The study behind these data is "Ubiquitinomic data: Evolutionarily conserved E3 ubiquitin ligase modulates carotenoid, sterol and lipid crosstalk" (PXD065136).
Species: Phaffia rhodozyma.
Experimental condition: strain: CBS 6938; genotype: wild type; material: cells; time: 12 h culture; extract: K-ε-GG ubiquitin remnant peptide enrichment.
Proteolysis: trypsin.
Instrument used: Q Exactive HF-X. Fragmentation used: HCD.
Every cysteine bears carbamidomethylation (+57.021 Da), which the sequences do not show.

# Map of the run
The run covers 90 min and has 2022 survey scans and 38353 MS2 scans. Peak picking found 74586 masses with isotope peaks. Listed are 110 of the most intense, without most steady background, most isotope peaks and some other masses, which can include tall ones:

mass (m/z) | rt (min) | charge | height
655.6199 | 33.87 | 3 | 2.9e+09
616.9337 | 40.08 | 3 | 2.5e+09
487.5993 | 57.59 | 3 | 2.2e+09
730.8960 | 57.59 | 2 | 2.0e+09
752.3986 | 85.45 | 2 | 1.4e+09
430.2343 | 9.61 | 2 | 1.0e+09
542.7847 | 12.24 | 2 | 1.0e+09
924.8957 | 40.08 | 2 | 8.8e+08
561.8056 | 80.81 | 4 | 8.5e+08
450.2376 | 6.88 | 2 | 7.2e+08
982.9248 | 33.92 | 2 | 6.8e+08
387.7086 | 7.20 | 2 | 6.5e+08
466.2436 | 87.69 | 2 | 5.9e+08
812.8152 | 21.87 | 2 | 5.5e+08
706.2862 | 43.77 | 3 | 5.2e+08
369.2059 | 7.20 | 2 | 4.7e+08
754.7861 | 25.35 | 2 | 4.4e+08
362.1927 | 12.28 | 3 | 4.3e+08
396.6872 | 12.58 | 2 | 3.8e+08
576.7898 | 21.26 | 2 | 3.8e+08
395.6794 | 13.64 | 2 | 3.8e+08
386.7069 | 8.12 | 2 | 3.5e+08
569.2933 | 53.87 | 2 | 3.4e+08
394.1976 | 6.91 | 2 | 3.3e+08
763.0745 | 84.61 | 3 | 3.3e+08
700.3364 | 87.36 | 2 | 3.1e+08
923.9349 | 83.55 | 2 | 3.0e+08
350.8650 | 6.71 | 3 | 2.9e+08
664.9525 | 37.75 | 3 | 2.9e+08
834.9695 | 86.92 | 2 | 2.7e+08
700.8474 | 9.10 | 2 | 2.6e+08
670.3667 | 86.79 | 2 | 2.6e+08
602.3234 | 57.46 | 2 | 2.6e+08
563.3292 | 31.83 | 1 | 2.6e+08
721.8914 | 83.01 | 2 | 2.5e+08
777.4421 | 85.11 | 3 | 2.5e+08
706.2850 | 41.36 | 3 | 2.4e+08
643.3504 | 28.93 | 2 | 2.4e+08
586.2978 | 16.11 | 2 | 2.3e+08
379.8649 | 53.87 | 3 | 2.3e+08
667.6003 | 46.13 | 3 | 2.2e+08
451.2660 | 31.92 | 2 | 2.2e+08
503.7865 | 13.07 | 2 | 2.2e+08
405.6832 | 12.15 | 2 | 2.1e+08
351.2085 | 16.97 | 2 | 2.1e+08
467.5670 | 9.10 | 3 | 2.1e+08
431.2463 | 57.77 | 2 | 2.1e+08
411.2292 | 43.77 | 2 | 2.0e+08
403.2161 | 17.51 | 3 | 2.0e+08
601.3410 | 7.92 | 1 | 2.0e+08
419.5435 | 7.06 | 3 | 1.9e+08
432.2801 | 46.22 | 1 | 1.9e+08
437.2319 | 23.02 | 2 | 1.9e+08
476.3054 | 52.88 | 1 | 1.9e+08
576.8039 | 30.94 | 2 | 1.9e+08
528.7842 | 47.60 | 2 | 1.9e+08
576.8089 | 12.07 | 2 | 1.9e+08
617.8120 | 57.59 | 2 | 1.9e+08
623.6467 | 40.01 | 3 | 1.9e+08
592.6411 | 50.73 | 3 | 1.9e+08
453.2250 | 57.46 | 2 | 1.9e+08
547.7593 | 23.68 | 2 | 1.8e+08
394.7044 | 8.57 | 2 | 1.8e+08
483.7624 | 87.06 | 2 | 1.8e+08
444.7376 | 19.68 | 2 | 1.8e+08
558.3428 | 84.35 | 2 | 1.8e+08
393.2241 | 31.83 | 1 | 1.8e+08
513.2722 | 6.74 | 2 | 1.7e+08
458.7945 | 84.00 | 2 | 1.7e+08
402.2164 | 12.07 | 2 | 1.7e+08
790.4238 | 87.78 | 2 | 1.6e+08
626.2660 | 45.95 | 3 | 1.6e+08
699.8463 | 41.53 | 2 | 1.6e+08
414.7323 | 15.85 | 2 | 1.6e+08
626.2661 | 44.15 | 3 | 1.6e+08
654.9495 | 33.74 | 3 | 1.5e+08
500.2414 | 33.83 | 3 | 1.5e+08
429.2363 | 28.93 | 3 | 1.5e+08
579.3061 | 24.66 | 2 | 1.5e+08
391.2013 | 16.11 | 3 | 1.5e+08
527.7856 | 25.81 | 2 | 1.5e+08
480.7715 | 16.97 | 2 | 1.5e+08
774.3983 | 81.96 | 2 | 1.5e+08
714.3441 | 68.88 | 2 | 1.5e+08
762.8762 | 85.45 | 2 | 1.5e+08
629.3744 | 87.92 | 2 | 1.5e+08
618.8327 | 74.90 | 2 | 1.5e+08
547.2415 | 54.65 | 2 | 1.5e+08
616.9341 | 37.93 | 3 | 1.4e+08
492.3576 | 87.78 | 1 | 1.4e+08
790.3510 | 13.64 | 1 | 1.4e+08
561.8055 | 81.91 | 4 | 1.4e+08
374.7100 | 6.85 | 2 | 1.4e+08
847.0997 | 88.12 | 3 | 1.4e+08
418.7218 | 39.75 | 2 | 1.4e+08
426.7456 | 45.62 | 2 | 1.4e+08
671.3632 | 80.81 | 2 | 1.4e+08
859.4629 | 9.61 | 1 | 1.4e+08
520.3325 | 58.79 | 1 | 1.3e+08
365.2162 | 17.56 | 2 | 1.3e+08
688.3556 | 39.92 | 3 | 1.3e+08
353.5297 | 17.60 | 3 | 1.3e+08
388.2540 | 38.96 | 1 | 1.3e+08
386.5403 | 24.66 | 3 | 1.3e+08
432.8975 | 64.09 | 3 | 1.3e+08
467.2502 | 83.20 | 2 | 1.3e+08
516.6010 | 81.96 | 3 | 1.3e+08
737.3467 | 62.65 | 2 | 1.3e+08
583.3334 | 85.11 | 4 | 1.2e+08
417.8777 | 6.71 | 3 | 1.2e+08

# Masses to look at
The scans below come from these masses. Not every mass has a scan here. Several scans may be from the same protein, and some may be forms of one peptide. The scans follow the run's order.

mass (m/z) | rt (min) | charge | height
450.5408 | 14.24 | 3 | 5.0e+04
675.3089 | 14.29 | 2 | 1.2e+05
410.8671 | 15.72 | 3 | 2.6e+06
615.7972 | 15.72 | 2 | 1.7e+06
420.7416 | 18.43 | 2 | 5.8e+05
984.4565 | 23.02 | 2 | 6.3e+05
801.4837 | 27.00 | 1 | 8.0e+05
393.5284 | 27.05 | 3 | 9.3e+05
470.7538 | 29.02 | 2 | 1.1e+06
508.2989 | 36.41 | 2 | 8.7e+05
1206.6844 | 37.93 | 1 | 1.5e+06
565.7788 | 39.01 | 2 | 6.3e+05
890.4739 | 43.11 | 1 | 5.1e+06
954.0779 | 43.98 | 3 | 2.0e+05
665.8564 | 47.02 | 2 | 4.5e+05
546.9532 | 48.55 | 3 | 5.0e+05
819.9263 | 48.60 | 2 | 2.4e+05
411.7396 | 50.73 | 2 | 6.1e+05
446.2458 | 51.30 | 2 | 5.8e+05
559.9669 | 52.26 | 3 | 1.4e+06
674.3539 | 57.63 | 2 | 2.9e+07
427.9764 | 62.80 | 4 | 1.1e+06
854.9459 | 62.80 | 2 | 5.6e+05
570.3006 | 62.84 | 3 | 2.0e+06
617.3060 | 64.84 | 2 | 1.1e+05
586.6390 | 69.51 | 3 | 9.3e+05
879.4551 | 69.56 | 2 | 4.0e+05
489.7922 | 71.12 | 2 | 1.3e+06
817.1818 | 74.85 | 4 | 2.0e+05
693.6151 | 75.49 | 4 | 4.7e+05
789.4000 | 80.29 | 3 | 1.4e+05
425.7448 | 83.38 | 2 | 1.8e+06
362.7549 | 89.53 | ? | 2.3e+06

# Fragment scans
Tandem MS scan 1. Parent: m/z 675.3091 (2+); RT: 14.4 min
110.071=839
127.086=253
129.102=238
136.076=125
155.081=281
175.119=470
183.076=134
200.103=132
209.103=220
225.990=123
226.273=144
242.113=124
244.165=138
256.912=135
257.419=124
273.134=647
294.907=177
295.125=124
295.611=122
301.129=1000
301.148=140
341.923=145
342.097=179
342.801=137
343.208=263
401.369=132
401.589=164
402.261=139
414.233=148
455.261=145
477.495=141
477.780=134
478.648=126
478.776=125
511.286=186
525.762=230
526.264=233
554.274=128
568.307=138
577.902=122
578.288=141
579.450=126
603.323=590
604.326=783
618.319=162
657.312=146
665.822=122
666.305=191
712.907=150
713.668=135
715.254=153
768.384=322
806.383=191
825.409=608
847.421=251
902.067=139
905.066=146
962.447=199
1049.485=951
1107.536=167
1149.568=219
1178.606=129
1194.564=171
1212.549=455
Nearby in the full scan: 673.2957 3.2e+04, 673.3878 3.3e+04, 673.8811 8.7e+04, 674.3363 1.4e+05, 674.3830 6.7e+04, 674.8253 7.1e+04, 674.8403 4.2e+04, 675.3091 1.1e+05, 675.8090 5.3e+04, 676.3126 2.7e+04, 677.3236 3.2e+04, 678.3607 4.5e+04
Best match: HYSDTQATGVDR
Confidence: 95%
Other contenders: -
From: Uncharacterized protein (A0A0F7SEP8, Phaffia rhodozyma)
Peak identities: 175.119 y1 | 618.319 y6 | 847.421 y8 | 962.447 y9 | 1049.485 y10 | 1212.549 y11 | 301.129 b2 | 301.148 y6-NH3++ | 273.134 a2 | 666.305 p-H2O++ | 110.071 immonium H | 136.076 immonium Y

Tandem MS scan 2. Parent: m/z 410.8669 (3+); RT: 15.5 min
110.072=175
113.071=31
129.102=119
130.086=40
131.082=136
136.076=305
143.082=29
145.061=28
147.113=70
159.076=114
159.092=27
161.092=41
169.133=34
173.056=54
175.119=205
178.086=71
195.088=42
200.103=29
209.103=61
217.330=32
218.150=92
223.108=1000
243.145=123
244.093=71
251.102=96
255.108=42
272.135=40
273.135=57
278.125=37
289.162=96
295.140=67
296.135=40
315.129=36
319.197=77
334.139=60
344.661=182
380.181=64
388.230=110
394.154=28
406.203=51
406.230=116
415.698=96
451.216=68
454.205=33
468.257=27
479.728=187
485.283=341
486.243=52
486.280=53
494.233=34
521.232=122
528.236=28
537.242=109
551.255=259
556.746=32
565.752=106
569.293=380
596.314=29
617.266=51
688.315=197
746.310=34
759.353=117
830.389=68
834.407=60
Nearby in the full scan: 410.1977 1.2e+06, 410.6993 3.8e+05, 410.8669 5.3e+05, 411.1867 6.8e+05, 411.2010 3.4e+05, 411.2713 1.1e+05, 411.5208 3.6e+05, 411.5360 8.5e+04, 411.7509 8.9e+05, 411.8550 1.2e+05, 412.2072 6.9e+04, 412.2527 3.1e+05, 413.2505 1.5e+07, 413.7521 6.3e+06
Best match: TSAHGYEPVNR
Confidence: 99%
Other contenders: -
From: Protein involved in high osmolarity signaling pathway (A0A0F7SF90, Phaffia rhodozyma)
Peak identities: 175.119 y1 | 289.162 y2 | 388.230 y3 | 485.283 y4 | 243.145 y4++ | 834.407 y7 | 486.243 y8++ | 454.205 b5 | 617.266 b6 | 746.310 b7 | 272.135 y2-NH3 | 468.257 y4-NH3 | 596.314 y5-H2O | 161.092 a2 | 278.125 internal SAH-H2O | 296.135 internal SAH | 110.072 immonium H | 136.076 immonium Y
Probable second peptide in the scan: TGNGAAAHGGFDR, 3+, precursor 410.86. Ions: 159.076 b2 | 494.233 y4 | 551.255 y5 | 688.315 y6 | 759.353 y7 | 830.389 y8

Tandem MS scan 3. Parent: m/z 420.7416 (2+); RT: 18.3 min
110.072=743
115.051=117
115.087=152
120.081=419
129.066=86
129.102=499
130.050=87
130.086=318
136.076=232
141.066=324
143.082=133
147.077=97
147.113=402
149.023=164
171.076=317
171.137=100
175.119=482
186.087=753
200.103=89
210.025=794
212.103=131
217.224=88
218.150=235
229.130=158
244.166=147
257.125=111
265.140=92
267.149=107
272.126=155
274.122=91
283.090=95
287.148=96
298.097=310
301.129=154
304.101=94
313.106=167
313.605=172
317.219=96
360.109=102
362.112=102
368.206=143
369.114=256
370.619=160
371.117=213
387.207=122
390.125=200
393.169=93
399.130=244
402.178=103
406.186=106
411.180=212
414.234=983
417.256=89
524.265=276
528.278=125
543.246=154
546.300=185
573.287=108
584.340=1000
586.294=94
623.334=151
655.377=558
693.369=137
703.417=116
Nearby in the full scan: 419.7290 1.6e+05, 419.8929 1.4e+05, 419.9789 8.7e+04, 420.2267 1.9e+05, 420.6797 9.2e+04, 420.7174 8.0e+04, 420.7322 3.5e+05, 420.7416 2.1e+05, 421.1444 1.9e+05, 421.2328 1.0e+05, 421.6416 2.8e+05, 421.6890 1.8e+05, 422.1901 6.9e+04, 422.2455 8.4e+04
Best match: HCLIVAK
Confidence: 99%
Other contenders: -
From: Prephenate dehydratase (A0A0F7SQB1, Phaffia rhodozyma)
Peak identities: 147.113 y1 | 218.150 y2 | 317.219 y3 | 703.417 y6 | 298.097 b2 | 411.180 b3 | 524.265 b4 | 623.334 b5 | 129.102 y1-H2O | 130.086 y1-NH3 | 393.169 b3-H2O | 110.072 immonium H

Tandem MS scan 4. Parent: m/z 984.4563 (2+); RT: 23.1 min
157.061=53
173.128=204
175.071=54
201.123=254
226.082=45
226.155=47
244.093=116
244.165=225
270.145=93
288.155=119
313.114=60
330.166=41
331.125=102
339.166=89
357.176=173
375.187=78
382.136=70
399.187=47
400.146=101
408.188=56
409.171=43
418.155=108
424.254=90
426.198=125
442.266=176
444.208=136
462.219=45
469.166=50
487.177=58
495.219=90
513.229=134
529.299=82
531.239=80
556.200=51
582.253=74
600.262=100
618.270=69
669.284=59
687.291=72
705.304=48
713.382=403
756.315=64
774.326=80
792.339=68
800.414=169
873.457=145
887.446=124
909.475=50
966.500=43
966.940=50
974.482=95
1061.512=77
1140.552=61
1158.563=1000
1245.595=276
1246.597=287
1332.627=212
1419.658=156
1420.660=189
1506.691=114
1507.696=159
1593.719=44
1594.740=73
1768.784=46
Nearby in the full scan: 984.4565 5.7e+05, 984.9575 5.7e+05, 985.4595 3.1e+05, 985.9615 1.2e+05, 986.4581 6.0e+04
Best match: SLSSSSSSSPSSSSPSSPTPK
Confidence: 99%
Other contenders: -
From: Ribosomal protein S36, mitochondrial (A0A0F7SNZ4, Phaffia rhodozyma)
Peak identities: 244.165 y2 | 442.266 y4 | 529.299 y5 | 713.382 y7 | 800.414 y8 | 887.446 y9 | 974.482 y10 | 1061.512 y11 | 1158.563 y12 | 1245.595 y13 | 1332.627 y14 | 1419.658 y15 | 1506.691 y16 | 1593.719 y17 | 201.123 b2 | 288.155 b3 | 375.187 b4 | 462.219 b5 | 226.155 y2-H2O | 424.254 y4-H2O | 1140.552 y12-H2O | 270.145 b3-H2O | 357.176 b4-H2O | 444.208 b5-H2O | 531.239 b6-H2O | 618.270 b7-H2O | 705.304 b8-H2O | 792.339 b9-H2O | 173.128 a2 | 157.061 internal SS-H2O | 175.071 internal SS | 1246.597 y13 iso1 | 1420.660 y15 iso1 | 1507.696 y16 iso1

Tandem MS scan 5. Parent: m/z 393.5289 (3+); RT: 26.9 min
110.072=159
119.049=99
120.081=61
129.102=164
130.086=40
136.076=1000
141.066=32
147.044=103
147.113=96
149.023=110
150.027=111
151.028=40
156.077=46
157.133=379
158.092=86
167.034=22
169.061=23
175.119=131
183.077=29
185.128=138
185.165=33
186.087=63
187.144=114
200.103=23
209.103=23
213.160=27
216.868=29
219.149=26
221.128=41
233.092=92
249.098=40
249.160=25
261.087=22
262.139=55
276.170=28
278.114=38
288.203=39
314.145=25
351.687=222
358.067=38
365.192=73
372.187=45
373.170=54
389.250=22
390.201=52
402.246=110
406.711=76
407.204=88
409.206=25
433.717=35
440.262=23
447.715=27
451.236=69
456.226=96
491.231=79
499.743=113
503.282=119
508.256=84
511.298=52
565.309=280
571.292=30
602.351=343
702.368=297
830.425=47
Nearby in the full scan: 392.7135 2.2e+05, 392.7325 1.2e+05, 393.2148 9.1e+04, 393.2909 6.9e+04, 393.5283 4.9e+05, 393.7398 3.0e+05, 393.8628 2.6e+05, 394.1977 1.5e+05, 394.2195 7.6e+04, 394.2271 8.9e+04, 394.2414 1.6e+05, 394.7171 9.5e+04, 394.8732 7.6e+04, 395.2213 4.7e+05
Best match: YNAQHYNLR
Confidence: 99%
Other contenders: -
From: Cytoskeleton assembly control protein (A0A0F7SEG5, Phaffia rhodozyma)
Peak identities: 175.119 y1 | 288.203 y2 | 402.246 y3 | 565.309 y4 | 702.368 y5 | 351.687 y5++ | 830.425 y6 | 451.236 y7++ | 508.256 y8++ | 278.114 b2 | 158.092 y1-NH3 | 407.204 y6-NH3++ | 499.743 y8-NH3++ | 261.087 b2-NH3 | 186.087 internal NA | 200.103 internal AQ | 314.145 internal NAQ | 110.072 immonium H | 136.076 immonium Y

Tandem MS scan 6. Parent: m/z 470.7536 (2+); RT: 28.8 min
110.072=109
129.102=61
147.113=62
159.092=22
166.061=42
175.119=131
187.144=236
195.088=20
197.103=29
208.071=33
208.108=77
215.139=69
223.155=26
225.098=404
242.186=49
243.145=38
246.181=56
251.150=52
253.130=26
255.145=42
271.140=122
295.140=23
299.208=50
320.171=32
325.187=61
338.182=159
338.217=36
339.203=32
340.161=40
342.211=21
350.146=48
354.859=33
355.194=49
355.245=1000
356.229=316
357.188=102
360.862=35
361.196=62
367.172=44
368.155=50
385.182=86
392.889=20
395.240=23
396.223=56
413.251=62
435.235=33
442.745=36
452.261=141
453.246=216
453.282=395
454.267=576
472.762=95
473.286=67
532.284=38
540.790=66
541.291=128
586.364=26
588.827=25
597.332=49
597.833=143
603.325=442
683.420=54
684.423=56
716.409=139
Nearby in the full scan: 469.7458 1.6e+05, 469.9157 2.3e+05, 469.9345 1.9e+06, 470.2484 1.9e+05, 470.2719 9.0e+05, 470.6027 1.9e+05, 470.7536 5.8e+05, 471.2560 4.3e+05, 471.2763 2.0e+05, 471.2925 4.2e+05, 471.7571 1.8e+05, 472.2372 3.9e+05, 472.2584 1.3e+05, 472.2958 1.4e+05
Best match: SHLPYAPR
Confidence: 95%
Other contenders: -
From: Protein involved in high osmolarity signaling pathway (A0A0F7SF90, Phaffia rhodozyma)
Peak identities: 175.119 y1 | 603.325 y5 | 716.409 y6 | 225.098 b2 | 338.182 b3 | 435.235 b4 | 255.145 y2-NH3 | 320.171 b3-H2O | 197.103 a2 | 110.072 immonium H

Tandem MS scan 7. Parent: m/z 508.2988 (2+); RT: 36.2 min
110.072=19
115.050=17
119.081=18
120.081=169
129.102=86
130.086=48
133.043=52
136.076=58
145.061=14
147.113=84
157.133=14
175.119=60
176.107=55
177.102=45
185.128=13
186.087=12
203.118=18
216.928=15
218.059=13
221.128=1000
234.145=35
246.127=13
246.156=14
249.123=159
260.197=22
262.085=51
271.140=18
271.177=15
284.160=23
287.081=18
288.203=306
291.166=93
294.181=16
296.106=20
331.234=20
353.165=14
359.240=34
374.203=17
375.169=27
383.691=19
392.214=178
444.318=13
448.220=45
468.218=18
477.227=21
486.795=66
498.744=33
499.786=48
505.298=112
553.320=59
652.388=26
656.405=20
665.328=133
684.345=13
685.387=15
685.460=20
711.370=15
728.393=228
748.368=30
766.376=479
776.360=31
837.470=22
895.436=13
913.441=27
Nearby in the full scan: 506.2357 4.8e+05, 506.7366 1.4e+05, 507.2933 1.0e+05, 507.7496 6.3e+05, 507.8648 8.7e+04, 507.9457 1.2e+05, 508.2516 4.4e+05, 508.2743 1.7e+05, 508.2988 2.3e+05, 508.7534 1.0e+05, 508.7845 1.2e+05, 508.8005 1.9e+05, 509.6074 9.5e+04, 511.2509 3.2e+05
Best match: none found
Several fragments fit a peptide of similar m/z: TFTCLTGSK, 2+, precursor 507.75. Ions: 147.113 y1 | 234.145 y2 | 249.123 b2 | 291.166 y3 | 392.214 y4 | 505.298 y5 | 665.328 y6 | 766.376 y7 | 913.441 y8

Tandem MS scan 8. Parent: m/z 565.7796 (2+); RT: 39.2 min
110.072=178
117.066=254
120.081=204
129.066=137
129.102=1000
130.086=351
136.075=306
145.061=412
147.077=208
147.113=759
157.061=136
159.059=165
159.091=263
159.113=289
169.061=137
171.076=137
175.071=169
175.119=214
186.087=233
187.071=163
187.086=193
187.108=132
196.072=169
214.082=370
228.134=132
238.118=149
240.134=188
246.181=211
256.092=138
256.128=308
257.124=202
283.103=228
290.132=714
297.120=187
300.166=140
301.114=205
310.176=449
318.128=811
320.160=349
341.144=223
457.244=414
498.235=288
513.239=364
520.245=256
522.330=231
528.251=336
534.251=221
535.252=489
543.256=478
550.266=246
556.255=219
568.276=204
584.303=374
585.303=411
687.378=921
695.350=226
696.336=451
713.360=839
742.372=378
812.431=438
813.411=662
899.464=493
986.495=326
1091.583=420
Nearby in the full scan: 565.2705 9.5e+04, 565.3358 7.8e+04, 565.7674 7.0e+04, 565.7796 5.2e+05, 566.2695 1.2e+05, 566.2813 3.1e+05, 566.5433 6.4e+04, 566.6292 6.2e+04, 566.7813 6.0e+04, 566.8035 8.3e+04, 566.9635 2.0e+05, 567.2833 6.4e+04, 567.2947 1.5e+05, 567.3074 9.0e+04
Best match: GSSSVQQFYK
Confidence: 99%
Other contenders: -
From: Cytoskeleton assembly control protein (A0A0F7SEG5, Phaffia rhodozyma)
Peak identities: 147.113 y1 | 310.176 y2 | 457.244 y3 | 585.303 y4 | 713.360 y5 | 812.431 y6 | 899.464 y7 | 986.495 y8 | 145.061 b2 | 129.102 y1-H2O | 130.086 y1-NH3 | 568.276 y4-NH3 | 696.336 y5-NH3 | 214.082 b3-H2O | 301.114 b4-H2O | 117.066 a2 | 120.081 immonium F | 136.075 immonium Y

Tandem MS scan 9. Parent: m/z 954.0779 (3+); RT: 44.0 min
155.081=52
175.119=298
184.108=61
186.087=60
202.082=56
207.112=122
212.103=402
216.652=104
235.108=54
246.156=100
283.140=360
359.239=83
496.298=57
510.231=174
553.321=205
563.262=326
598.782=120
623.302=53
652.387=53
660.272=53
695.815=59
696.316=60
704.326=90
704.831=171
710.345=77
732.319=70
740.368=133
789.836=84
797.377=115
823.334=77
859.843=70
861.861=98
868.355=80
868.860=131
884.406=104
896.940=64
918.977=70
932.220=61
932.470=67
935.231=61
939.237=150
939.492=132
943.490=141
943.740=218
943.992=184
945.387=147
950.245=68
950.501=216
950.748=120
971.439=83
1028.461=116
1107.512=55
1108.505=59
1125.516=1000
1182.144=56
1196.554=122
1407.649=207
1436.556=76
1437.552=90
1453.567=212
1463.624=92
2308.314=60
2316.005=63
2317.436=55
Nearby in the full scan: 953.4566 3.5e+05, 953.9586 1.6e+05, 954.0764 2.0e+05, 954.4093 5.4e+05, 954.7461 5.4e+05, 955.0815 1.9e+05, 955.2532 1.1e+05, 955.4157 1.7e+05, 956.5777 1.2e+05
Best match: SFNSSHYSNNNSNPNAPGSSSSIGYDR
Confidence: 99%
Other contenders: -
From: Siderophore biosynthesis regulatory protein urbs1 (A0A0F7SLL1, Phaffia rhodozyma)
Peak identities: 175.119 y1 | 510.231 y4 | 710.345 y6 | 797.377 y7 | 884.406 y8 | 971.439 y9 | 1028.461 y10 | 1125.516 y11 | 563.262 y11++ | 1196.554 y12 | 598.782 y12++ | 1407.649 y14 | 704.326 y14++ | 235.108 b2 | 660.272 b6 | 823.334 b7 | 1453.567 b13 | 868.355 b16++ | 945.387 b18++ | 1107.512 y11-H2O | 695.815 y14-NH3++ | 1436.556 b13-NH3 | 859.843 b16-NH3++ | 207.112 a2 | 155.081 internal PG | 184.108 internal NP-CO | 186.087 internal NA | 202.082 internal NS | 212.103 internal NP | 283.140 internal PNA | 696.316 y14-NH3++ iso1 | 868.860 b16++ iso1 | 1437.552 b13-NH3 iso1

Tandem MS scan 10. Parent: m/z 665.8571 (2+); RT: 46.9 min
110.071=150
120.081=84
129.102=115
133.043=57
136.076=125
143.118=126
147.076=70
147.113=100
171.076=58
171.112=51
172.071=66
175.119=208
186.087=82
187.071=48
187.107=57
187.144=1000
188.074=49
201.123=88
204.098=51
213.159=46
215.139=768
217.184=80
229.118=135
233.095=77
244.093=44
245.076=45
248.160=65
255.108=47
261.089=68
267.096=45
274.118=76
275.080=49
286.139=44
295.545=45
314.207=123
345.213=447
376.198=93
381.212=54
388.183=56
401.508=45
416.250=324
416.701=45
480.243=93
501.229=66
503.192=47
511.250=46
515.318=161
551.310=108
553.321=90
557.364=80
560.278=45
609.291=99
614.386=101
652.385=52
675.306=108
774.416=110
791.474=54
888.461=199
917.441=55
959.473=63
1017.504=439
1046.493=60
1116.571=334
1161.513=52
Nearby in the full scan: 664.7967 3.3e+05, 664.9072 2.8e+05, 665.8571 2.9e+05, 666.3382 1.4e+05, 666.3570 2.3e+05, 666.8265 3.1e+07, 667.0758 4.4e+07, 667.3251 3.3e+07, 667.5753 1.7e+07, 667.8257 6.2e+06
Best match: TLVENCVVAPTK
Confidence: 99%
Other contenders: -
From: Uncharacterized protein (A0A0F7SEP8, Phaffia rhodozyma)
Peak identities: 147.113 y1 | 248.160 y2 | 345.213 y3 | 416.250 y4 | 515.318 y5 | 614.386 y6 | 774.416 y7 | 888.461 y8 | 1017.504 y9 | 1116.571 y10 | 215.139 b2 | 314.207 b3 | 129.102 y1-H2O | 187.144 a2 | 143.118 internal VA-CO | 171.112 internal VA | 201.123 internal VE-CO | 213.159 internal LV | 229.118 internal VE | 244.093 internal EN | 275.080 internal NC | 503.192 internal VENC | 133.043 immonium C(cam)

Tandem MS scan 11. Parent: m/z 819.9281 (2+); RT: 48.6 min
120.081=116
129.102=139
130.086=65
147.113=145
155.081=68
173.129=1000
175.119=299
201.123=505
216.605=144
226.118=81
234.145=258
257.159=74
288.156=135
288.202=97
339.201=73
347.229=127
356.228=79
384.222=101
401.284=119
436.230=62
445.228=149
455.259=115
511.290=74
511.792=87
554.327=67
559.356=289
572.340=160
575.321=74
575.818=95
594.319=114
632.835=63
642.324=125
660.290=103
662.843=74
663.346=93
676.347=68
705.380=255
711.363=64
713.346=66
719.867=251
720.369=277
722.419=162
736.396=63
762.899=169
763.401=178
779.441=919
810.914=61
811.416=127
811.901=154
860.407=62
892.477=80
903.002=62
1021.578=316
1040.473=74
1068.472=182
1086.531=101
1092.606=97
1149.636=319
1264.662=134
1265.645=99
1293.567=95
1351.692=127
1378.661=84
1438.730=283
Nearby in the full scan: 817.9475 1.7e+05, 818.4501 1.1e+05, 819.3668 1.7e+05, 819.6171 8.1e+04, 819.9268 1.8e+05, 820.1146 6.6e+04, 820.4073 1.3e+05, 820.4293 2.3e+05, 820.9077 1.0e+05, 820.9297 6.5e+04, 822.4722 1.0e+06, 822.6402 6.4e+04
Best match: TVSSDGAK[+114.0429]GYGTLIR
Confidence: 99%
Other contenders: -
From: Cytoskeleton assembly control protein (A0A0F7SEG5, Phaffia rhodozyma)
Peak identities: 175.119 y1 | 288.202 y2 | 401.284 y3 | 559.356 y5 | 722.419 y6 | 779.441 y7 | 1021.578 y8 | 511.290 y8++ | 1092.606 y9 | 1149.636 y10 | 575.321 y10++ | 1264.662 y11 | 632.835 y11++ | 1351.692 y12 | 676.347 y12++ | 1438.730 y13 | 719.867 y13++ | 201.123 b2 | 288.156 b3 | 860.407 b8 | 173.129 a2 | 810.914 p-H2O++ | 811.416 p-NH3++ | 511.792 y8++ iso1 | 575.818 y10++ iso1 | 720.369 y13++ iso1

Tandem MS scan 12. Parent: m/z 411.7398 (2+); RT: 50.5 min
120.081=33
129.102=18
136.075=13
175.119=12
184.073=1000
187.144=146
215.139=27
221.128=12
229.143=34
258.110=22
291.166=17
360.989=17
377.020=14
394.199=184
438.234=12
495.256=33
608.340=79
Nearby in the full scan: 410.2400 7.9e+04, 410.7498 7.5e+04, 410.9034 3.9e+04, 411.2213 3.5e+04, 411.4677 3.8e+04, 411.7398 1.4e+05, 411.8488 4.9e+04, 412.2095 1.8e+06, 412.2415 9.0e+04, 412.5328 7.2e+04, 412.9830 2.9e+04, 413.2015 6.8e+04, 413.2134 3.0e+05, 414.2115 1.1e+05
Best match: unknown

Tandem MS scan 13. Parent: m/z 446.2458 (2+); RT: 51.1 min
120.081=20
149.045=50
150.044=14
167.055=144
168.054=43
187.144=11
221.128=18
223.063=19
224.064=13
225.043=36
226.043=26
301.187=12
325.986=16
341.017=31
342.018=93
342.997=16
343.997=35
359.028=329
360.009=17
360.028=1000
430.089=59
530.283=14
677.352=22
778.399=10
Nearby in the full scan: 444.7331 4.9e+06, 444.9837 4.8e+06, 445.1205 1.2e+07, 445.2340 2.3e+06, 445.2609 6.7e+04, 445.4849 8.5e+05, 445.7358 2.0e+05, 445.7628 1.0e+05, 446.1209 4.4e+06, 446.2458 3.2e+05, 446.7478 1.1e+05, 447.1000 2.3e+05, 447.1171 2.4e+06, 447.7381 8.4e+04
Best match: LTFAHFR
Confidence: 90%
Other contenders: -
From: Cytoskeleton assembly control protein (A0A0F7SEG5, Phaffia rhodozyma)
Peak identities: 530.283 y4 | 677.352 y5 | 778.399 y6 | 187.144 a2 | 120.081 immonium F

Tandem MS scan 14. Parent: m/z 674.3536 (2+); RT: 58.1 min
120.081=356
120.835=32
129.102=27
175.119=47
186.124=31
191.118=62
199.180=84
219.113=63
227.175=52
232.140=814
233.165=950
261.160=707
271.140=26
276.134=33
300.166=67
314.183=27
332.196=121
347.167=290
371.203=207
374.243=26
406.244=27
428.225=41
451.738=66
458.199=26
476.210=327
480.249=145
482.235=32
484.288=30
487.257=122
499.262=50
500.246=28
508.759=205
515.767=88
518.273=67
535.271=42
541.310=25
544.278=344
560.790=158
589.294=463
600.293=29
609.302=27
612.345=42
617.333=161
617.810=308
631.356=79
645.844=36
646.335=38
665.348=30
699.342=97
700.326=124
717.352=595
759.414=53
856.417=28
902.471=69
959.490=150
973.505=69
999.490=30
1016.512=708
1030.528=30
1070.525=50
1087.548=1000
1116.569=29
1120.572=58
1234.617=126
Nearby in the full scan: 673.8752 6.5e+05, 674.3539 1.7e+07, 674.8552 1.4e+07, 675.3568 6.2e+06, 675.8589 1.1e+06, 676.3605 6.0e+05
Best match: no confident match
Several fragments fit a peptide of similar m/z: LIFAGKQLEDGR, 2+, precursor 673.87. Ions: 175.119 y1 | 227.175 b2 | 232.140 y2 | 347.167 y3 | 374.243 b3 | 476.210 y4 | 589.294 y5 | 717.352 y6 | 902.471 y8 | 973.505 y9 | 1120.572 y10

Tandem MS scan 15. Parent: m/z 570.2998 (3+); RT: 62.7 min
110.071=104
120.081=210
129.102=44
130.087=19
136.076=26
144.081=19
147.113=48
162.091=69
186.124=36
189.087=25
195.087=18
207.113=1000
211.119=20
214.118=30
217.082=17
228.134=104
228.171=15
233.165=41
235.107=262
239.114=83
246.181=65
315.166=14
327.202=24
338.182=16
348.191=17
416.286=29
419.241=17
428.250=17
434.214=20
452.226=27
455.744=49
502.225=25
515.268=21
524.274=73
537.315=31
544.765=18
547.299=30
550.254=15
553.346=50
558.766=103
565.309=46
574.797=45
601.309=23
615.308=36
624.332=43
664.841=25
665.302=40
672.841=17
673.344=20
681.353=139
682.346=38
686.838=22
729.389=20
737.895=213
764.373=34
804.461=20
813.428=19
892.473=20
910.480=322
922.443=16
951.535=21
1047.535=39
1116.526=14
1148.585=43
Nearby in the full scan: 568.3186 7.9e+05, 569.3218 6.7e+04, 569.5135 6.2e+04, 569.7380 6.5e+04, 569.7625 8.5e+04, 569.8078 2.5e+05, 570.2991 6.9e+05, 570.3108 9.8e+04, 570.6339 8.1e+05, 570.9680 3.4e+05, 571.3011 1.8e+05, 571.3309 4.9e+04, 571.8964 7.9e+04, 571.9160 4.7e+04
Best match: SFLNVTHPMEHGIVK
Confidence: 99%
Other contenders: -
From: Actin actin-like protein (A0A0F7SJY3, Phaffia rhodozyma)
Peak identities: 147.113 y1 | 246.181 y2 | 416.286 y4 | 553.346 y5 | 813.428 y7 | 910.480 y8 | 455.744 y8++ | 1047.535 y9 | 524.274 y9++ | 1148.585 y10 | 574.797 y10++ | 624.332 y11++ | 681.353 y12++ | 737.895 y13++ | 235.107 b2 | 348.191 b3 | 129.102 y1-H2O | 130.087 y1-NH3 | 228.171 y2-H2O | 892.473 y8-H2O | 515.268 y9-H2O++ | 672.841 y12-NH3++ | 729.389 y13-NH3++ | 207.113 a2 | 186.124 internal NV-CO | 195.087 internal HG | 211.119 internal TH-CO | 214.118 internal NV | 228.134 internal LN | 239.114 internal TH | 315.166 internal NVT | 327.202 internal LNV | 338.182 internal VTH | 428.250 internal LNVT | 452.226 internal NVTH | 110.071 immonium H | 120.081 immonium F | 673.344 y12-NH3++ iso1

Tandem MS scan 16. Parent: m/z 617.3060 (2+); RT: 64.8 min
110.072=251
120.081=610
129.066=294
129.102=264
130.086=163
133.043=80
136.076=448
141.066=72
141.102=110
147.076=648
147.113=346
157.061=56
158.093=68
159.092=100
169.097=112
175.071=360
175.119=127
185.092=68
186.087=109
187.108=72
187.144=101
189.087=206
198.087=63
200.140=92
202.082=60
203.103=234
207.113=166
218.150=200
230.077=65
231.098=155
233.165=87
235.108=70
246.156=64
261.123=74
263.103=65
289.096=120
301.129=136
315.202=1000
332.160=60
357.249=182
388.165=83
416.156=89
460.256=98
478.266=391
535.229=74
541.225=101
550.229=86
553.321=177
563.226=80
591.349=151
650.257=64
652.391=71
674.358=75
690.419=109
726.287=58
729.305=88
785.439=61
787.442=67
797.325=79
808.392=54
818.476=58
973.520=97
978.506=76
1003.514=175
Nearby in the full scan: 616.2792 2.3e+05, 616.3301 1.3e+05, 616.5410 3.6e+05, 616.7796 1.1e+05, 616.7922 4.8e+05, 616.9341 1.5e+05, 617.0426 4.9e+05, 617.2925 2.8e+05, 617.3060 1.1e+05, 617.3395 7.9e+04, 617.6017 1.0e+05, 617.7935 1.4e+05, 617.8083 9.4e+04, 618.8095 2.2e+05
Best match: TESMDALEPLK
Confidence: 90%
Other contenders: -
From: Cytoskeleton assembly control protein (A0A0F7SEG5, Phaffia rhodozyma)
Peak identities: 147.113 y1 | 357.249 y3 | 785.439 y7 | 1003.514 y9 | 231.098 b2 | 129.102 y1-H2O | 130.086 y1-NH3 | 203.103 a2

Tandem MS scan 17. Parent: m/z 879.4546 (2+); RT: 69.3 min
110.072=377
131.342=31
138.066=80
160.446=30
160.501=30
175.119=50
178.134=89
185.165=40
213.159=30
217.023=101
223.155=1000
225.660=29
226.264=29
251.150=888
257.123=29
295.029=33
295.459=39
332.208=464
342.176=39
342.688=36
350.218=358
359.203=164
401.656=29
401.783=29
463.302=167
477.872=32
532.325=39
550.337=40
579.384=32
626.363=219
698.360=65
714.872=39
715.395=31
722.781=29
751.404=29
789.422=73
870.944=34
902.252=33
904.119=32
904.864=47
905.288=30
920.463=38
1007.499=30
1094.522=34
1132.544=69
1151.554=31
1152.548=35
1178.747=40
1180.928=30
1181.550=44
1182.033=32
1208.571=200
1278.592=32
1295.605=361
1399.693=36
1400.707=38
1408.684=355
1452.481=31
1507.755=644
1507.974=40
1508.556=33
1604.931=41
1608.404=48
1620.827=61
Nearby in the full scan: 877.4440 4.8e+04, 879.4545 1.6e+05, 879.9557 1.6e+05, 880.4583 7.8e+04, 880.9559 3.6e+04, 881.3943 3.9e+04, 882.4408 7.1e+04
Best match: HIVLSGGSSMYPGLPSR
Confidence: 99%
Other contenders: -
From: Actin actin-like protein (A0A0F7SJY3, Phaffia rhodozyma)
Peak identities: 175.119 y1 | 359.203 y3 | 626.363 y6 | 789.422 y7 | 920.463 y8 | 1007.499 y9 | 1094.522 y10 | 1151.554 y11 | 1208.571 y12 | 1295.605 y13 | 1408.684 y14 | 1507.755 y15 | 1620.827 y16 | 251.150 b2 | 350.218 b3 | 463.302 b4 | 550.337 b5 | 751.404 b8 | 1132.544 b11 | 1399.693 b14 | 342.176 y3-NH3 | 1278.592 y13-NH3 | 332.208 b3-H2O | 532.325 b5-H2O | 223.155 a2 | 870.944 p-NH3++ | 185.165 internal IV-CO | 213.159 internal IV | 110.072 immonium H | 1152.548 y11 iso1 | 1400.707 b14 iso1

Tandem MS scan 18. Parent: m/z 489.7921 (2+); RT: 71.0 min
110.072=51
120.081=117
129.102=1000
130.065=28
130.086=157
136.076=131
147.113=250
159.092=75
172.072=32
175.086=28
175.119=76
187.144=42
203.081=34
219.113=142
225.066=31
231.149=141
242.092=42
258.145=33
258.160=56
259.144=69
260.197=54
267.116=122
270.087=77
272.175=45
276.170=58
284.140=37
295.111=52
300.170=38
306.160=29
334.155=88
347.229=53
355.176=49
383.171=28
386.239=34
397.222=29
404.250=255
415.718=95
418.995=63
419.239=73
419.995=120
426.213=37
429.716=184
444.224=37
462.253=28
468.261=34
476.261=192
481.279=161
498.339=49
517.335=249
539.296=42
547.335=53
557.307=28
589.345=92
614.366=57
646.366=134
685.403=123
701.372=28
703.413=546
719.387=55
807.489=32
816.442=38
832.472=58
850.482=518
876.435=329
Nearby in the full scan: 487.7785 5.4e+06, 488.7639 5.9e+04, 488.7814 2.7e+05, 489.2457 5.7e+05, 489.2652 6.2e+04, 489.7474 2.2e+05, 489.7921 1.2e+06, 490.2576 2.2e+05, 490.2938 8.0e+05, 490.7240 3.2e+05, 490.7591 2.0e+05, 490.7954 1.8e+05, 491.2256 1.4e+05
Best match: KFWLGSLK
Confidence: 99%
Other contenders: -
From: Ribosomal protein S36, mitochondrial (A0A0F7SNZ4, Phaffia rhodozyma)
Peak identities: 147.113 y1 | 260.197 y2 | 347.229 y3 | 404.250 y4 | 517.335 y5 | 703.413 y6 | 850.482 y7 | 276.170 b2 | 462.253 b3 | 719.387 b6 | 832.472 b7 | 129.102 y1-H2O | 130.086 y1-NH3 | 386.239 y4-H2O | 685.403 y6-H2O | 258.160 b2-H2O | 259.144 b2-NH3 | 701.372 b6-H2O | 481.279 p-NH3++ | 258.145 internal LGS | 272.175 internal WL-CO | 300.170 internal WL | 306.160 internal FW-CO | 334.155 internal FW | 444.224 internal WLGS | 120.081 immonium F | 159.092 immonium W

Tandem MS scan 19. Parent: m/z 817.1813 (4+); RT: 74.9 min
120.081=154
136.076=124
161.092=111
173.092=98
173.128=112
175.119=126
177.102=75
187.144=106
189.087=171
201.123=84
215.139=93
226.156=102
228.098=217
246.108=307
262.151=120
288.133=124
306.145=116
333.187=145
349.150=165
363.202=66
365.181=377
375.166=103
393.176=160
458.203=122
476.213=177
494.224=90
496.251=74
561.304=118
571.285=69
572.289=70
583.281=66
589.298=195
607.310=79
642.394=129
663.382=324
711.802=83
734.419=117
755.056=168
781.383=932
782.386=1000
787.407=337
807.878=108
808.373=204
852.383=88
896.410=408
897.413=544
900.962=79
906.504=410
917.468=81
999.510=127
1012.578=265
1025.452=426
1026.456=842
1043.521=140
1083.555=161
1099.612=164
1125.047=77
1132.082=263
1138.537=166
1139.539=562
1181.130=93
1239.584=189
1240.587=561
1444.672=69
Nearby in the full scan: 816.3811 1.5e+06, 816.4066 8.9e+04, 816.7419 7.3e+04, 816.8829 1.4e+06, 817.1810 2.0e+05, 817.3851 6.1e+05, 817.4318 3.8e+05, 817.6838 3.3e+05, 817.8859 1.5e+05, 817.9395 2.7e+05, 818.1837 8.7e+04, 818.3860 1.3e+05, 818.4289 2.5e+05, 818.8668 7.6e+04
Best match: TAAPKPATPAPPPAPTPSLLDATNADIEEQKR
Confidence: 60%
Other contenders: another sequence or form (prob. 40%)
From: Cytoskeleton assembly control protein (A0A0F7SEG5, Phaffia rhodozyma), if the peptide is right
Peak identities: 175.119 y1 | 917.468 y7 | 999.510 y18++ | 1083.555 y20++ | 1132.082 y21++ | 755.056 y21+++ | 787.407 y22+++ | 173.092 b2 | 906.504 b10

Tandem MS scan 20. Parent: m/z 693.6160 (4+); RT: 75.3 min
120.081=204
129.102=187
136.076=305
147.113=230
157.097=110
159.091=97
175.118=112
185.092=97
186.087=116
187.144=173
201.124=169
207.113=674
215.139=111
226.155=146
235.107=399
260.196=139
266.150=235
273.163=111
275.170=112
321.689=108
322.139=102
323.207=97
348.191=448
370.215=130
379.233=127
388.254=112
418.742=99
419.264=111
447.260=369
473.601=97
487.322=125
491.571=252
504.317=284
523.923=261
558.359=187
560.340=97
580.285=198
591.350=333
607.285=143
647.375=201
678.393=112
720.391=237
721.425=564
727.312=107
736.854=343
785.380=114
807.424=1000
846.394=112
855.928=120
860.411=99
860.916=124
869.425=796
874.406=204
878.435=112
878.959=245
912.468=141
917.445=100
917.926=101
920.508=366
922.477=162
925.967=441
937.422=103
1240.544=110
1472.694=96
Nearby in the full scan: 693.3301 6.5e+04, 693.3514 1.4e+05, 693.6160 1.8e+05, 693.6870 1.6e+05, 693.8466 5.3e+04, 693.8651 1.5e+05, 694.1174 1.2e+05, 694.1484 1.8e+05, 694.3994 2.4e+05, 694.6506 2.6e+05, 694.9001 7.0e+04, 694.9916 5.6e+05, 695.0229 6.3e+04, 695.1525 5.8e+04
Best match: WAGHSSTPKPHSQAPPALLSESPFLK as its M+1 isotope
Confidence: 90%
Other contenders: -
From: Ribosomal protein S36, mitochondrial (A0A0F7SNZ4, Phaffia rhodozyma)
Peak identities: 147.113 y1 | 260.196 y2 | 504.317 y4 | 591.350 y5 | 720.391 y6 | 807.424 y7 | 920.508 y8 | 727.312 b7 | 1472.694 b14 | 736.854 b14++ | 491.571 b14+++ | 785.380 b15++ | 523.923 b15+++ | 869.425 b17++ | 925.967 b18++ | 129.102 y1-H2O | 860.916 b17-NH3++ | 157.097 internal SP-CO | 185.092 internal SP | 201.124 internal LS | 226.155 internal PK | 266.150 internal APP | 323.207 internal PKP | 379.233 internal PPAL | 120.081 immonium F | 159.091 immonium W

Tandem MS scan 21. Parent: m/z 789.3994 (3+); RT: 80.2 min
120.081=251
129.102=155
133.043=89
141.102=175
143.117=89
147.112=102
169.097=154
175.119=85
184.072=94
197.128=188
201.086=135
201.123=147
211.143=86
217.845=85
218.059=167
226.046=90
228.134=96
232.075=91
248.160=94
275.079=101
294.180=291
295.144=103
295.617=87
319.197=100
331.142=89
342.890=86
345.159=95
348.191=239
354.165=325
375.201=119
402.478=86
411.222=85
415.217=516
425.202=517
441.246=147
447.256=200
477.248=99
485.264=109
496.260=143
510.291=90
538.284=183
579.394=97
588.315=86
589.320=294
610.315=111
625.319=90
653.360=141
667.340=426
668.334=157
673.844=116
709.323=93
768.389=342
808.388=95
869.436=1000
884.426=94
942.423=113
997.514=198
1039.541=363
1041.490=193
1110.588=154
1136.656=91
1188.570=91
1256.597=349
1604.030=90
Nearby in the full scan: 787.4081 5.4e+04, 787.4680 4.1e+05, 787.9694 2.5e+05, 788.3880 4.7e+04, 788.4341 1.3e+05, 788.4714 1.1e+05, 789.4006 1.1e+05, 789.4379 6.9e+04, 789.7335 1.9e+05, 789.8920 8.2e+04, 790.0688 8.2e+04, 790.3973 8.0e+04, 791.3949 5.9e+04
Best match: APLEK[+114.0429]ACLLGCGITTGYGAATK
Confidence: 99%
Other contenders: -
From: Class iii adh enzyme (A0A0F7SJ49, Phaffia rhodozyma)
Peak identities: 147.112 y1 | 248.160 y2 | 319.197 y3 | 447.256 y5 | 610.315 y6 | 667.340 y7 | 768.389 y8 | 869.436 y9 | 1039.541 y11 | 1256.597 y13 | 169.097 b2 | 411.222 b4 | 653.360 b5 | 884.426 b7 | 997.514 b8 | 1110.588 b9 | 129.102 y1-H2O | 141.102 a2 | 275.079 internal GCG | 331.142 internal LGC | 345.159 internal ACL | 133.043 immonium C(cam)

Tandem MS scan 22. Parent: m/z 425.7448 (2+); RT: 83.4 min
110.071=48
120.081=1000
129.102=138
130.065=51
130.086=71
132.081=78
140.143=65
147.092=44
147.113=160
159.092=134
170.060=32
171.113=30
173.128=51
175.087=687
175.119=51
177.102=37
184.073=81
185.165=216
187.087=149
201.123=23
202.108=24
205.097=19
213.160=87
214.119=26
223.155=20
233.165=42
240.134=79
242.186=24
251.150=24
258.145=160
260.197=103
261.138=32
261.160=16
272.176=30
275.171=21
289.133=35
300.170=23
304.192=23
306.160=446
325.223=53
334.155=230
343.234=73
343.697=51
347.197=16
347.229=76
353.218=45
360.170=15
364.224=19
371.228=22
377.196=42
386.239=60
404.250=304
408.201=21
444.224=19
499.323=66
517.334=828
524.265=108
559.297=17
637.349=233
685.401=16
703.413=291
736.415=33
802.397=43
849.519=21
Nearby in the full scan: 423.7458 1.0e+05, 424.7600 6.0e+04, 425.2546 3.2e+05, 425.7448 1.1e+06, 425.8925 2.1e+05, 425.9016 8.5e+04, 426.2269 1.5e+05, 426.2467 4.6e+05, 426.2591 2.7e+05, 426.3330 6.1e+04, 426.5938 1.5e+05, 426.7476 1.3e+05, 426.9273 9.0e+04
Compared with scan 18, the neutral mass is about 128.09 Da lighter. Recurring here: scan 18's y1, y2, y3, y4, y5 and y6. Moved by the same mass: that scan's b3 to 334.155 (b2 here).
Best match: FWLGSLK
Confidence: 99%
Other contenders: -
From: Ribosomal protein S36, mitochondrial (A0A0F7SNZ4, Phaffia rhodozyma)
Peak identities: 147.113 y1 | 260.197 y2 | 347.229 y3 | 404.250 y4 | 517.334 y5 | 703.413 y6 | 334.155 b2 | 129.102 y1-H2O | 130.086 y1-NH3 | 242.186 y2-H2O | 386.239 y4-H2O | 499.323 y5-H2O | 685.401 y6-H2O | 343.697 y6-NH3++ | 306.160 a2 | 171.113 internal LG | 173.128 internal SL-CO | 201.123 internal SL | 240.134 internal LGS-H2O | 258.145 internal LGS | 272.176 internal WL-CO | 300.170 internal WL | 371.228 internal LGSL | 444.224 internal WLGS | 120.081 immonium F | 159.092 immonium W

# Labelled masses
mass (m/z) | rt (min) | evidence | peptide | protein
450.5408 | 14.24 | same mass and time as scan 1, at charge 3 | HYSDTQATGVDR | Uncharacterized protein (A0A0F7SEP8)
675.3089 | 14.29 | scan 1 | HYSDTQATGVDR | Uncharacterized protein (A0A0F7SEP8)
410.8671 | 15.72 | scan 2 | TSAHGYEPVNR | Protein involved in high osmolarity signaling pathway (A0A0F7SF90)
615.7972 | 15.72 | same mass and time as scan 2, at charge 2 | TSAHGYEPVNR | Protein involved in high osmolarity signaling pathway (A0A0F7SF90)
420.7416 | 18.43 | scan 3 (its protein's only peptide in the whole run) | HCLIVAK | Prephenate dehydratase (A0A0F7SQB1) (rests on one peptide)
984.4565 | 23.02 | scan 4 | SLSSSSSSSPSSSSPSSPTPK | Ribosomal protein S36, mitochondrial (A0A0F7SNZ4)
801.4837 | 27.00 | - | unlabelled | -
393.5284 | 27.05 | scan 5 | YNAQHYNLR | Cytoskeleton assembly control protein (A0A0F7SEG5)
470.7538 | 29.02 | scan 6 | SHLPYAPR | Protein involved in high osmolarity signaling pathway (A0A0F7SF90)
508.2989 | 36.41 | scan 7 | unlabelled | -
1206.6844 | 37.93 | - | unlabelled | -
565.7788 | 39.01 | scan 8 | GSSSVQQFYK | Cytoskeleton assembly control protein (A0A0F7SEG5)
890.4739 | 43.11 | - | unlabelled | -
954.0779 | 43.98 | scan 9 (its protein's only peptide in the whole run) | SFNSSHYSNNNSNPNAPGSSSSIGYDR | Siderophore biosynthesis regulatory protein urbs1 (A0A0F7SLL1) (rests on one peptide)
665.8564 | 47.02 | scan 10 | TLVENCVVAPTK | Uncharacterized protein (A0A0F7SEP8)
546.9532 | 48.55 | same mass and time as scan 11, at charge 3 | TVSSDGAK[+114.0429]GYGTLIR | Cytoskeleton assembly control protein (A0A0F7SEG5)
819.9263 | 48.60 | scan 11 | TVSSDGAK[+114.0429]GYGTLIR | Cytoskeleton assembly control protein (A0A0F7SEG5)
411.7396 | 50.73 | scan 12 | unlabelled | -
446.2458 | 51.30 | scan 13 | LTFAHFR | Cytoskeleton assembly control protein (A0A0F7SEG5)
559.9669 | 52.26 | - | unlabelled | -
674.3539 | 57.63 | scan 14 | unlabelled | -
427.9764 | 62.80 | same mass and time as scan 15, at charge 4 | SFLNVTHPMEHGIVK | Actin actin-like protein (A0A0F7SJY3)
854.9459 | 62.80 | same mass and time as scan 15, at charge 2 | SFLNVTHPMEHGIVK | Actin actin-like protein (A0A0F7SJY3)
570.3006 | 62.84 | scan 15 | SFLNVTHPMEHGIVK | Actin actin-like protein (A0A0F7SJY3)
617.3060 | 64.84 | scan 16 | TESMDALEPLK | Cytoskeleton assembly control protein (A0A0F7SEG5)
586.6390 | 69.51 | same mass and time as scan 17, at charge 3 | HIVLSGGSSMYPGLPSR | Actin actin-like protein (A0A0F7SJY3)
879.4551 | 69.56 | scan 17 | HIVLSGGSSMYPGLPSR | Actin actin-like protein (A0A0F7SJY3)
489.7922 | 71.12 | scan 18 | KFWLGSLK | Ribosomal protein S36, mitochondrial (A0A0F7SNZ4)
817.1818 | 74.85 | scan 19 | TAAPKPATPAPPPAPTPSLLDATNADIEEQKR (uncertain) | Cytoskeleton assembly control protein (A0A0F7SEG5), if the peptide is right
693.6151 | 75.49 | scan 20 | WAGHSSTPKPHSQAPPALLSESPFLK as its M+1 isotope | Ribosomal protein S36, mitochondrial (A0A0F7SNZ4)
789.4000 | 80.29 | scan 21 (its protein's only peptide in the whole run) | APLEK[+114.0429]ACLLGCGITTGYGAATK | Class iii adh enzyme (A0A0F7SJ49) (rests on one peptide)
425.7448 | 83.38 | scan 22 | FWLGSLK | Ribosomal protein S36, mitochondrial (A0A0F7SNZ4)
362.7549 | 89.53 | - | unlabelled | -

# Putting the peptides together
- Scans 1 and 10: 2 peptides of Uncharacterized protein (A0A0F7SEP8, Phaffia rhodozyma). These scans cover residues 145-156 and 367-378 of its 415 residues.
- Scans 2 and 6: 2 peptides of Protein involved in high osmolarity signaling pathway (A0A0F7SF90, Phaffia rhodozyma). These scans cover residues 168-175 and 188-198 of its 1113 residues.
- Scans 4, 18, 20 and 22: 4 peptides of Ribosomal protein S36, mitochondrial (A0A0F7SNZ4, Phaffia rhodozyma). These scans cover residues 26-72 and 92-99 of its 116 residues.
- Scans 5, 8, 11, 13 and 16: 5 peptides of Cytoskeleton assembly control protein (A0A0F7SEG5, Phaffia rhodozyma). These scans cover residues 136-150, 210-216, 253-263, 266-274 and 930-939 of its 1089 residues. Scan 19 may belong here too.
- Scans 15 and 17: 2 peptides of Actin actin-like protein (A0A0F7SJY3, Phaffia rhodozyma). These scans cover residues 107-121 and 340-356 of its 433 residues.